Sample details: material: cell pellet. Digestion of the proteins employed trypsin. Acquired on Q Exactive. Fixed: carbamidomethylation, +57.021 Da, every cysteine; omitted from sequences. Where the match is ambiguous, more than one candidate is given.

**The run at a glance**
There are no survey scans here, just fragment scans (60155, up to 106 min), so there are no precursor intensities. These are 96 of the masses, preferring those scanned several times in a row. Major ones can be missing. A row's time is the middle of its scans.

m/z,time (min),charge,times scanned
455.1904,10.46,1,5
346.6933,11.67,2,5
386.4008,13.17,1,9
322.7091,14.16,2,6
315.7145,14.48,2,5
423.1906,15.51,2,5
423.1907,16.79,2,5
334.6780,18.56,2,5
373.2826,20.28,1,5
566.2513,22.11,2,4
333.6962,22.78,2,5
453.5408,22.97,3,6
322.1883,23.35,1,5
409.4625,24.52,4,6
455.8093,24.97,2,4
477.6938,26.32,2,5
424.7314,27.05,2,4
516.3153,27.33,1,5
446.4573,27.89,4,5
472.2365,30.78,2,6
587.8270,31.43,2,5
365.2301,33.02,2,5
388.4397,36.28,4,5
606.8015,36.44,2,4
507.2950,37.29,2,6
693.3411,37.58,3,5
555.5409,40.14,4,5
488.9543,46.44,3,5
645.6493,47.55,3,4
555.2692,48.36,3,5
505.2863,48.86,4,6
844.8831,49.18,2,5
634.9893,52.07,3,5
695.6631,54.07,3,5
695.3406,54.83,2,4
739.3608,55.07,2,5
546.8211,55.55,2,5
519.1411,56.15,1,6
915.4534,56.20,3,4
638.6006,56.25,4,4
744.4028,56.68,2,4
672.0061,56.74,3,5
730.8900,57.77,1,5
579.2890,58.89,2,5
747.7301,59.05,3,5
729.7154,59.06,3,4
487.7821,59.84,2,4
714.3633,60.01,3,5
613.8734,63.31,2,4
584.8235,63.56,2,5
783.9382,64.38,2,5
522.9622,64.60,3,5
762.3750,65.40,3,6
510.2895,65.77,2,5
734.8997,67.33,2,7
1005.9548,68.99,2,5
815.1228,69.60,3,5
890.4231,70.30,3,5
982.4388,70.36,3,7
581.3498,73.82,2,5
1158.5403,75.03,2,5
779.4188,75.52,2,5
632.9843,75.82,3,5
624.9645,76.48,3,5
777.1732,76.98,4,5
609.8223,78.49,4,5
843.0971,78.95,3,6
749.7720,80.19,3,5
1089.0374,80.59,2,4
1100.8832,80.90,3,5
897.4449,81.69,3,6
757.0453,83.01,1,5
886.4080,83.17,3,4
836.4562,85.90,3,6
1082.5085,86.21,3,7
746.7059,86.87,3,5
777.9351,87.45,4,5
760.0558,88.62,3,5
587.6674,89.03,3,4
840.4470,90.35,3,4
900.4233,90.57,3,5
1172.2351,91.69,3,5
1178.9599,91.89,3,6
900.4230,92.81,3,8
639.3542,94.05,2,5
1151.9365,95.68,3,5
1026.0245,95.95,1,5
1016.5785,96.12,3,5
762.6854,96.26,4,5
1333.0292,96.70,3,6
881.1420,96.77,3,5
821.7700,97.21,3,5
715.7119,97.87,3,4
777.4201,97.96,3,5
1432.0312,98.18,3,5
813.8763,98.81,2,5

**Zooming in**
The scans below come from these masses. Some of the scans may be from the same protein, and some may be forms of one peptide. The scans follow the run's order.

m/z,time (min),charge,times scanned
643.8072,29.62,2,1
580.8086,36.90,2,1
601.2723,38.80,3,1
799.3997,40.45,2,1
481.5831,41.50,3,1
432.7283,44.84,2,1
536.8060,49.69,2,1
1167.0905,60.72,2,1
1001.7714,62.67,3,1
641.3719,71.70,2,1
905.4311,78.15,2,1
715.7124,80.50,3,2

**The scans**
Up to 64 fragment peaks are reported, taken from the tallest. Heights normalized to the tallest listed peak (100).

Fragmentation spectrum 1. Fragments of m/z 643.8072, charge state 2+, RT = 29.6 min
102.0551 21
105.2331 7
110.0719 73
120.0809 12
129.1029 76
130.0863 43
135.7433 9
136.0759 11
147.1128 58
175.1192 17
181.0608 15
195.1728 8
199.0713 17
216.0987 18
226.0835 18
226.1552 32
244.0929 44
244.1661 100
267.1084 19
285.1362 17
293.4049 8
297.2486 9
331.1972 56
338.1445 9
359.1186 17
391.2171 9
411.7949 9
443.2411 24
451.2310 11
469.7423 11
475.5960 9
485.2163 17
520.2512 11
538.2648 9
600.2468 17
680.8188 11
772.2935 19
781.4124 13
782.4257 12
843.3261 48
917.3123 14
Top hit: NEDFHEAISPK
Certainty: 0.99
Fragment assignments: 147.1128 = y1, 244.1661 = y2, 331.1972 = y3, 781.4124 = y7, 391.2171 = y7(2+), 244.0929 = b2, 359.1186 = b3, 772.2935 = b6, 843.3261 = b7, 129.1029 = y1-18, 130.0863 = y1-17, 226.1552 = y2-18, 226.0835 = b2-18, 216.0987 = a2, 267.1084 = int(HE), 285.1362 = int(FH), 338.1445 = int(HEA), 451.2310 = int(HEAI), 485.2163 = int(FHEA), 102.0551 = imm. E, 110.0719 = imm. H, 120.0809 = imm. F

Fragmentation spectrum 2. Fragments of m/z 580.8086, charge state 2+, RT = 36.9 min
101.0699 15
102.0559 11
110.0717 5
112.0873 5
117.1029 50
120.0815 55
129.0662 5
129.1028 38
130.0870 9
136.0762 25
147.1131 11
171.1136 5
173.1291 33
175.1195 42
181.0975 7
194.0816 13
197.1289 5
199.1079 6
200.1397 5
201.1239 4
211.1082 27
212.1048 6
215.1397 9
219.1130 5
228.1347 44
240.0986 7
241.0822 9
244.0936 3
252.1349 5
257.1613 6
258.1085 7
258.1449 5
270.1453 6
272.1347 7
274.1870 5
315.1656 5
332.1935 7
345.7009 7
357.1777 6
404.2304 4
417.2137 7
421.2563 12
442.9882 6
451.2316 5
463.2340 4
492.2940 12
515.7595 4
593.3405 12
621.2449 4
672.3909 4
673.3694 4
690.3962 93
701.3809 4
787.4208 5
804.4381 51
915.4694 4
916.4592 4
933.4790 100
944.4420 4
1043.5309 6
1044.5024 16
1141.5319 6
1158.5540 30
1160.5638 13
Top hit: VQENPTAFVR
Certainty: 0.99
Fragment assignments: 175.1195 = y1, 274.1870 = y2, 421.2563 = y3, 492.2940 = y4, 593.3405 = y5, 690.3962 = y6, 345.7009 = y6(2+), 804.4381 = y7, 933.4790 = y8, 228.1347 = b2, 357.1777 = b3, 257.1613 = y2-17, 404.2304 = y3-17, 672.3909 = y6-18, 673.3694 = y6-17, 915.4694 = y8-18, 916.4592 = y8-17, 1043.5309 = y9-18, 211.1082 = b2-17, 200.1397 = a2, 171.1136 = int(PT-28), 181.0975 = int(PT-18), 199.1079 = int(PT), 212.1048 = int(NP), 219.1130 = int(AF), 240.0986 = int(QE-18), 244.0936 = int(EN), 252.1349 = int(PTA-18), 258.1085 = int(QE), 270.1453 = int(PTA), 417.2137 = int(PTAF), 101.0699 = imm. Q, 102.0559 = imm. E, 112.0873 = imm. R-17, 120.0815 = imm. F

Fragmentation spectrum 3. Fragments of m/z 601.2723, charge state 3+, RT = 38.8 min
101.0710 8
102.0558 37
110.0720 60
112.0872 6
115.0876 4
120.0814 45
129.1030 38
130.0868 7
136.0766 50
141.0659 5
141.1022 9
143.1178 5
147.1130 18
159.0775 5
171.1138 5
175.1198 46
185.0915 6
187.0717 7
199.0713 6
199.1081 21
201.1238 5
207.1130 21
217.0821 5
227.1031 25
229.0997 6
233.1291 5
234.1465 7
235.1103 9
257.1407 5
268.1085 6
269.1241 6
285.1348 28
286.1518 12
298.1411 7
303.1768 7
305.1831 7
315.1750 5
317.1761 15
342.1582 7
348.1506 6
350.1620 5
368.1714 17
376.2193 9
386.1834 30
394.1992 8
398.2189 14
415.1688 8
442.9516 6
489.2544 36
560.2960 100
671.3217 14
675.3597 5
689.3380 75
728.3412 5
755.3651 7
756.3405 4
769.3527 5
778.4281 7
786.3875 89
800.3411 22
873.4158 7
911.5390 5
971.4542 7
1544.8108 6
Top hit: FTHPMGEESPEAWQR
Certainty: 0.95
Fragment assignments: 175.1198 = y1, 303.1768 = y2, 489.2544 = y3, 560.2960 = y4, 689.3380 = y5, 786.3875 = y6, 873.4158 = y7, 386.1834 = b3, 800.3411 = b7, 286.1518 = y2-17, 671.3217 = y5-18, 769.3527 = y6-17, 368.1714 = b3-18, 159.0775 = int(GE-28), 185.0915 = int(SP), 187.0717 = int(GE), 199.0713 = int(ES-18), 199.1081 = int(PE-28), 217.0821 = int(ES), 227.1031 = int(PE), 229.0997 = int(PM), 298.1411 = int(PEA), 415.1688 = int(PMGE), 101.0710 = imm. Q, 102.0558 = imm. E, 110.0720 = imm. H, 112.0872 = imm. R-17, 120.0814 = imm. F
Probably co-isolated: FHLQDSALDGKQNASDADIAASK (4+), giving 147.1130 = y1, 234.1465 = y2, 285.1348 = b2, 305.1831 = y3, 376.2193 = y4, 398.2189 = b3, 728.3412 = b6

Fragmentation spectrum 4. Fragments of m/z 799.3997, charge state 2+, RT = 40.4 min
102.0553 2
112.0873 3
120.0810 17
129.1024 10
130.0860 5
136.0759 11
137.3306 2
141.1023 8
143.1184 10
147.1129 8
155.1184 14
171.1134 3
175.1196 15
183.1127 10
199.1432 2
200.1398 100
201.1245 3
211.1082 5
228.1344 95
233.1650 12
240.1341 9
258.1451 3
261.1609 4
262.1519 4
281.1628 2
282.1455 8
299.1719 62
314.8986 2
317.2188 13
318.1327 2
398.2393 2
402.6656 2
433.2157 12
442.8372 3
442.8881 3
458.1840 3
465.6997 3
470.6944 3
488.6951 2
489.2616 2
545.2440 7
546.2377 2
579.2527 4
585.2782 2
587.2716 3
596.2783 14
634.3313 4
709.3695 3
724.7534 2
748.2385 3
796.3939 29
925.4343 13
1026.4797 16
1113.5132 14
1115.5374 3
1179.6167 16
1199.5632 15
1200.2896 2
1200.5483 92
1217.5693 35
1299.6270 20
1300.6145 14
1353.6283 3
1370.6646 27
Top hit: NIAVSSTESIYGNSR
Certainty: 0.99
Fragment assignments: 175.1196 = y1, 262.1519 = y2, 433.2157 = y4, 596.2783 = y5, 709.3695 = y6, 796.3939 = y7, 925.4343 = y8, 1026.4797 = y9, 1113.5132 = y10, 1200.5483 = y11, 1299.6270 = y12, 1370.6646 = y13, 228.1344 = b2, 299.1719 = b3, 398.2393 = b4, 579.2527 = y5-17, 1353.6283 = y13-17, 211.1082 = b2-17, 281.1628 = b3-18, 282.1455 = b3-17, 200.1398 = a2, 143.1184 = int(AV-28), 171.1134 = int(AV), 183.1127 = int(SI-18), 201.1245 = int(SI), 240.1341 = int(AVS-18), 258.1451 = int(AVS), 102.0553 = imm. E, 112.0873 = imm. R-17, 136.0759 = imm. Y

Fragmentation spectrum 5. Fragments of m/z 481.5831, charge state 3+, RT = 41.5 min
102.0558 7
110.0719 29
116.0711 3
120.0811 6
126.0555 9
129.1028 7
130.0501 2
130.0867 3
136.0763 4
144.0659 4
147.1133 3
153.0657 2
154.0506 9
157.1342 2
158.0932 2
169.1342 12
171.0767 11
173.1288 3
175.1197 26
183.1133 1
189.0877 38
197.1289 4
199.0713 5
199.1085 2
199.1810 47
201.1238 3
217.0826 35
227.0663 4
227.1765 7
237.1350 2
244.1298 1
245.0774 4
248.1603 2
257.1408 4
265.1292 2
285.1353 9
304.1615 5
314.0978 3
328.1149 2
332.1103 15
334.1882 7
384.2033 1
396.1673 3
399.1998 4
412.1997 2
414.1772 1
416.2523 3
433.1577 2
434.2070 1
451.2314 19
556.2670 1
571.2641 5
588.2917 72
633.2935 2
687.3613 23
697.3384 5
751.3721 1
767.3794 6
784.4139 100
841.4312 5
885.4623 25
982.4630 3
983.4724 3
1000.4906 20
Top hit: LLSEDTPVHFER
Certainty: 0.99
Fragment assignments: 175.1197 = y1, 304.1615 = y2, 451.2314 = y3, 588.2917 = y4, 687.3613 = y5, 784.4139 = y6, 885.4623 = y7, 1000.4906 = y8, 227.1765 = b2, 158.0932 = y1-17, 434.2070 = y3-17, 571.2641 = y4-17, 556.2670 = y9-18(2+), 199.1810 = a2, 169.1342 = int(PV-28), 173.1288 = int(LS-28), 183.1133 = int(LS-18), 189.0877 = int(SE-28), 197.1289 = int(PV), 199.0713 = int(SE-18), 199.1085 = int(TP), 201.1238 = int(LS), 217.0826 = int(SE), 227.0663 = int(ED-18), 237.1350 = int(VH), 245.0774 = int(ED), 257.1408 = int(HF-28), 285.1353 = int(HF), 314.0978 = int(SED-18), 332.1103 = int(SED), 334.1882 = int(PVH), 384.2033 = int(VHF), 396.1673 = int(HFE-18), 414.1772 = int(HFE), 433.1577 = int(SEDT), 102.0558 = imm. E, 110.0719 = imm. H, 120.0811 = imm. F

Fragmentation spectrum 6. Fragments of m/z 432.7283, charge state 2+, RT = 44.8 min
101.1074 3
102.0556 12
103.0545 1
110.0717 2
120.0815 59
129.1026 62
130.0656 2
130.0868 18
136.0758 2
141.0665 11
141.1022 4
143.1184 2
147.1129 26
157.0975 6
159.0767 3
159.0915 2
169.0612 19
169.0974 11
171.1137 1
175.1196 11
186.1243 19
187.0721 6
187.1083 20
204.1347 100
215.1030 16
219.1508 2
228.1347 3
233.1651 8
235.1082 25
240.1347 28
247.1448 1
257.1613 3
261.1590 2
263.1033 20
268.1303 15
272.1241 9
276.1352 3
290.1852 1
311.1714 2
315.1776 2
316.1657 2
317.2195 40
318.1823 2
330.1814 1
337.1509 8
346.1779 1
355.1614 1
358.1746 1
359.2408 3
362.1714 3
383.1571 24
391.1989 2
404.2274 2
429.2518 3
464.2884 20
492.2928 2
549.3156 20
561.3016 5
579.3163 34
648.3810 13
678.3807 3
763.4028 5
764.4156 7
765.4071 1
Top hit: EGVDFLGK
Certainty: 0.99
Fragment assignments: 147.1129 = y1, 204.1347 = y2, 317.2195 = y3, 464.2884 = y4, 579.3163 = y5, 678.3807 = y6, 187.0721 = b2, 129.1026 = y1-18, 130.0868 = y1-17, 186.1243 = y2-18, 187.1083 = y2-17, 561.3016 = y5-18, 169.0612 = b2-18, 268.1303 = b3-18, 383.1571 = b4-18, 102.0556 = a1, 159.0767 = a2, 143.1184 = int(LG-28), 157.0975 = int(GV), 171.1137 = int(LG), 215.1030 = int(VD), 233.1651 = int(FL-28), 235.1082 = int(DF-28), 261.1590 = int(FL), 263.1033 = int(DF), 272.1241 = int(GVD), 318.1823 = int(FLG), 362.1714 = int(VDF), 101.1074 = imm. K, 120.0815 = imm. F

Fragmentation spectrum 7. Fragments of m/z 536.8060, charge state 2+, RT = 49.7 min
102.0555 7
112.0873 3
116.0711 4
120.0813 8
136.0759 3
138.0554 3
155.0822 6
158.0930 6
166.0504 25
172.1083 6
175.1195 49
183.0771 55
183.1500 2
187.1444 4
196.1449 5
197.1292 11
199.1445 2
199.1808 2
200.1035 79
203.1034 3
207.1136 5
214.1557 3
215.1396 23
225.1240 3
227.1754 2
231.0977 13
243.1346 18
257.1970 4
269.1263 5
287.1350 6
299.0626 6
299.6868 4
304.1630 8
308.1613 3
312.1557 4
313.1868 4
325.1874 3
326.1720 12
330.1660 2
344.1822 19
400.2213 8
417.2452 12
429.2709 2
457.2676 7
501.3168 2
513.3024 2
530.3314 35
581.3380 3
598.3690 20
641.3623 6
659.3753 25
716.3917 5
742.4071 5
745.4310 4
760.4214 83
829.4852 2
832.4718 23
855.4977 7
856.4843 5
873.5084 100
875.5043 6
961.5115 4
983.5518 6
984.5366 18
Top hit: AQLTELLER
Certainty: 0.99
Fragment assignments: 175.1195 = y1, 304.1630 = y2, 417.2452 = y3, 530.3314 = y4, 659.3753 = y5, 760.4214 = y6, 873.5084 = y7, 200.1035 = b2, 313.1868 = b3, 158.0930 = y1-17, 287.1350 = y2-17, 400.2213 = y3-17, 513.3024 = y4-17, 641.3623 = y5-18, 742.4071 = y6-18, 855.4977 = y7-18, 856.4843 = y7-17, 983.5518 = y8-18, 984.5366 = y8-17, 183.0771 = b2-17, 172.1083 = a2, 187.1444 = int(LT-28), 197.1292 = int(LT-18), 199.1808 = int(LL-28), 203.1034 = int(TE-28), 215.1396 = int(LT), 227.1754 = int(LL), 231.0977 = int(TE), 326.1720 = int(LTE-18), 344.1822 = int(LTE), 457.2676 = int(LTEL), 102.0555 = imm. E, 112.0873 = imm. R-17
Probably co-isolated: LESFPLNVR (2+), giving 243.1346 = b2, 330.1660 = b3, 501.3168 = y4, 598.3690 = y5, 832.4718 = y7, 961.5115 = y8

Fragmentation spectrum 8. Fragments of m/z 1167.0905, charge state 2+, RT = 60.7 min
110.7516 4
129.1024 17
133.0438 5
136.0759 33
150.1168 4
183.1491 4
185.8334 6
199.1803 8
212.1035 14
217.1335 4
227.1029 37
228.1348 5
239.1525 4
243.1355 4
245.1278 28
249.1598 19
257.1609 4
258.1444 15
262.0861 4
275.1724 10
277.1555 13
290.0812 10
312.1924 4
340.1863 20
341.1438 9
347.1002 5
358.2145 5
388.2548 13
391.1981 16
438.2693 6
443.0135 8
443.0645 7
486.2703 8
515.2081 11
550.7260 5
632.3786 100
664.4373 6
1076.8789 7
Top hit: YLNPEIEQSPTSNDIPFIQK
Certainty: 0.90
Fragment assignments: 275.1724 = y2, 388.2548 = y3, 632.3786 = y5, 277.1555 = b2, 391.1981 = b3, 129.1024 = y1-18, 257.1609 = y2-18, 258.1444 = y2-17, 249.1598 = a2, 212.1035 = int(NP), 217.1335 = int(PF-28), 227.1029 = int(PE), 228.1348 = int(LN), 243.1355 = int(EI), 245.1278 = int(PF), 340.1863 = int(PEI), 341.1438 = int(NPE), 358.2145 = int(IPF), 486.2703 = int(PFIQ), 515.2081 = int(PTSND), 136.0759 = imm. Y

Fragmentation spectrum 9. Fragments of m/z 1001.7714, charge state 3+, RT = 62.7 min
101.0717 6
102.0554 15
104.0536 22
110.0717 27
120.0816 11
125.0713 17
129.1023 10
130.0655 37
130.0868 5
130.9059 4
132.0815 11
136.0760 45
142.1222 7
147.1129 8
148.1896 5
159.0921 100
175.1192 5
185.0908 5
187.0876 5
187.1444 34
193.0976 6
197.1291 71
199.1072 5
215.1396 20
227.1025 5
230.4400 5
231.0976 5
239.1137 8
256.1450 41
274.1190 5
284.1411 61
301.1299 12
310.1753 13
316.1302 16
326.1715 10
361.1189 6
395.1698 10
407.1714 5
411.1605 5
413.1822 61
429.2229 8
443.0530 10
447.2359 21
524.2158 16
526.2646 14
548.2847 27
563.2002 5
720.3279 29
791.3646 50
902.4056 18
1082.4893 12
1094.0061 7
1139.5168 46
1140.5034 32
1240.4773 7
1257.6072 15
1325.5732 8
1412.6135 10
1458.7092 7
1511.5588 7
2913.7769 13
Top hit: LTEPWELCTTMNDSWGYQAGDTHYK
Certainty: 0.90
Fragment assignments: 147.1129 = y1, 310.1753 = y2, 447.2359 = y3, 548.2847 = y4, 720.3279 = y6, 791.3646 = y7, 1082.4893 = y9, 1139.5168 = y10, 1325.5732 = y11, 1412.6135 = y12, 215.1396 = b2, 129.1023 = y1-18, 130.0868 = y1-17, 429.2229 = y3-18, 902.4056 = y8-17, 197.1291 = b2-18, 326.1715 = b3-18, 187.1444 = a2, 199.1072 = int(EP-28), 227.1025 = int(EP), 231.0976 = int(TE), 239.1137 = int(TH), 256.1450 = int(PW-28), 274.1190 = int(SW), 284.1411 = int(PW), 301.1299 = int(HY), 316.1302 = int(WE), 361.1189 = int(MND), 395.1698 = int(EPW-18), 407.1714 = int(WGY), 411.1605 = int(GDTH), 413.1822 = int(EPW), 526.2646 = int(PWEL), 101.0717 = imm. Q, 102.0554 = imm. E, 104.0536 = imm. M, 110.0717 = imm. H, 136.0760 = imm. Y, 159.0921 = imm. W

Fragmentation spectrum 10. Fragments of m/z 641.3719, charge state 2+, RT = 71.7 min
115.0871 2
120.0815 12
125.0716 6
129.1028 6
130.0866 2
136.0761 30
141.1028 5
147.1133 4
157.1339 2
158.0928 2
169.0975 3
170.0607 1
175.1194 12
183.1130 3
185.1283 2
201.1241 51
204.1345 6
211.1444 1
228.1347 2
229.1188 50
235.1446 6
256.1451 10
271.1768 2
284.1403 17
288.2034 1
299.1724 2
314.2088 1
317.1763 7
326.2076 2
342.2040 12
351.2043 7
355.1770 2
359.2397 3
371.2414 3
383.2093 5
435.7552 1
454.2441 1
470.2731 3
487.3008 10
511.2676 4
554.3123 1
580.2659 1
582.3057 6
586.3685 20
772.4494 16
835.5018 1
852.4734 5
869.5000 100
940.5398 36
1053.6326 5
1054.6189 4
Top hit: DLIAPWVQAIR
Certainty: 0.99
Fragment assignments: 175.1194 = y1, 288.2034 = y2, 359.2397 = y3, 487.3008 = y4, 586.3685 = y5, 772.4494 = y6, 869.5000 = y7, 940.5398 = y8, 1053.6326 = y9, 229.1188 = b2, 342.2040 = b3, 158.0928 = y1-17, 271.1768 = y2-17, 470.2731 = y4-17, 852.4734 = y7-17, 201.1241 = a2, 314.2088 = a3, 141.1028 = int(AP-28), 157.1339 = int(IA-28), 169.0975 = int(AP), 185.1283 = int(IA), 228.1347 = int(VQ), 256.1451 = int(PW-28), 284.1403 = int(PW), 299.1724 = int(VQA), 355.1770 = int(APW), 383.2093 = int(PWV), 454.2441 = int(APWV), 511.2676 = int(PWVQ), 582.3057 = int(PWVQA)

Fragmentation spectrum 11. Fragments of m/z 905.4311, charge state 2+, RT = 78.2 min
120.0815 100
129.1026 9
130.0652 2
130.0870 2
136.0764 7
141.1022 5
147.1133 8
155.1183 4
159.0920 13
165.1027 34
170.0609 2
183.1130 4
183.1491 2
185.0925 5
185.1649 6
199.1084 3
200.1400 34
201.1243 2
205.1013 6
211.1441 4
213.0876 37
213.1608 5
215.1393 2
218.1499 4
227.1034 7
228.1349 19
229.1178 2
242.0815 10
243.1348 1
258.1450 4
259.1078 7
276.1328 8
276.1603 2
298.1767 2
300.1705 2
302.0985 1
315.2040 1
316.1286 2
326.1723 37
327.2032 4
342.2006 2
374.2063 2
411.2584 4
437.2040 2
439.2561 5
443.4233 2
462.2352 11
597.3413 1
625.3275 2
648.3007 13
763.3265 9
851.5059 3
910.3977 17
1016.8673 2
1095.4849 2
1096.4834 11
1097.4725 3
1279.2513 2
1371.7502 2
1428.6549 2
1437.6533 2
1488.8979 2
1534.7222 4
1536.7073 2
Top hit: FQPDLLWFDGEWEK
Certainty: 0.99
Fragment assignments: 147.1133 = y1, 276.1603 = y2, 462.2352 = y3, 648.3007 = y5, 763.3265 = y6, 910.3977 = y7, 1096.4834 = y8, 1437.6533 = y11, 276.1328 = b2, 1534.7222 = b12, 129.1026 = y1-18, 130.0870 = y1-17, 258.1450 = y2-18, 259.1078 = b2-17, 185.0925 = int(PD-28), 201.1243 = int(DL-28), 213.0876 = int(PD), 229.1178 = int(DL), 300.1705 = int(LW), 302.0985 = int(DGE), 316.1286 = int(EW), 326.1723 = int(PDL), 342.2006 = int(DLL), 439.2561 = int(PDLL), 120.0815 = imm. F, 159.0920 = imm. W

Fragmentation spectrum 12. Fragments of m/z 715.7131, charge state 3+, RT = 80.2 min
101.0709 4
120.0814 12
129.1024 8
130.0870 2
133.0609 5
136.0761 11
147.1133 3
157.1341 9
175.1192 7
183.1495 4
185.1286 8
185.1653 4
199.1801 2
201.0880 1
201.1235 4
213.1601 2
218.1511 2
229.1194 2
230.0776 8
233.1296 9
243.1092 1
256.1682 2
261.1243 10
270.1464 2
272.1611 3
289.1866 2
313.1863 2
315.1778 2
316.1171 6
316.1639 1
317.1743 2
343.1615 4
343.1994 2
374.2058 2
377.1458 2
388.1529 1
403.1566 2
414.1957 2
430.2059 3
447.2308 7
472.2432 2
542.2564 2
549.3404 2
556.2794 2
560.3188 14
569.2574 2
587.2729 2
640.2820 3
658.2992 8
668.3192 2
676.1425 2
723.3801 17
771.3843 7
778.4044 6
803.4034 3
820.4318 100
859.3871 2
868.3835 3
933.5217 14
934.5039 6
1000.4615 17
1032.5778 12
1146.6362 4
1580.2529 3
Top hit: TGIAEDAINDIVLPYINSAR
Certainty: 0.99
Fragment assignments: 175.1192 = y1, 447.2308 = y4, 560.3188 = y5, 723.3801 = y6, 820.4318 = y7, 933.5217 = y8, 1032.5778 = y9, 272.1611 = b3, 343.1994 = b4, 472.2432 = b5, 587.2729 = b6, 658.2992 = b7, 771.3843 = b8, 1000.4615 = b10, 315.1778 = y3-18, 316.1639 = y3-17, 430.2059 = y4-17, 803.4034 = y7-17, 569.2574 = b6-18, 640.2820 = b7-18, 157.1341 = int(IA-28), 185.1286 = int(IA), 185.1653 = int(IV-28), 201.0880 = int(AE), 201.1235 = int(DI-28), 213.1601 = int(IV), 229.1194 = int(DI), 230.0776 = int(ND), 233.1296 = int(PY-28), 261.1243 = int(PY), 316.1171 = int(AED), 343.1615 = int(IND), 374.2058 = int(LPY), 136.0761 = imm. Y

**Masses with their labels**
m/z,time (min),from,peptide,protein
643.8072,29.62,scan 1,NEDFHEAISPK,Dipeptidase (A0A0B7H1H7)
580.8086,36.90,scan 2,VQENPTAFVR,alpha-L-fucosidase (A0AAE6M8P7)
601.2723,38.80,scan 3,FTHPMGEESPEAWQR,alpha-L-fucosidase (A0AAE6M8P7)
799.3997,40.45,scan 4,NIAVSSTESIYGNSR,Dipeptidase (A0A0B7H1H7)
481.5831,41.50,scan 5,LLSEDTPVHFER,alpha-L-fucosidase (A0AAE6M8P7)
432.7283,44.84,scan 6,EGVDFLGK,Dipeptidase (A0A0B7H1H7)
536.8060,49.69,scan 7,AQLTELLER,alpha-L-fucosidase (A0AAE6M8P7)
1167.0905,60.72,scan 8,YLNPEIEQSPTSNDIPFIQK,Dipeptidase (A0A0B7H1H7)
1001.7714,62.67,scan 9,LTEPWELCTTMNDSWGYQAGDTHYK,alpha-L-fucosidase (A0AAE6M8P7)
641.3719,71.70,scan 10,DLIAPWVQAIR,alpha-L-fucosidase (A0AAE6M8P7)
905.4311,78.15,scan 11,FQPDLLWFDGEWEK,alpha-L-fucosidase (A0AAE6M8P7)
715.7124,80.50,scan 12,TGIAEDAINDIVLPYINSAR,Dipeptidase (A0A0B7H1H7)

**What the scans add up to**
- Scans 1, 4, 6, 8 and 12: 5 peptides of Dipeptidase (FUT82_00965, A0A0B7H1H7, Treponema phagedenis). These scans cover residues 33-43, 102-116, 126-153 and 264-283 of its 483 residues.
- Scans 2, 3, 5, 7, 9, 10 and 11: 7 peptides of alpha-L-fucosidase (FUT82_15445, A0AAE6M8P7, Treponema phagedenis). These scans cover residues 108-118, 150-159, 162-176, 183-205, 250-274 and 377-388 of its 430 residues.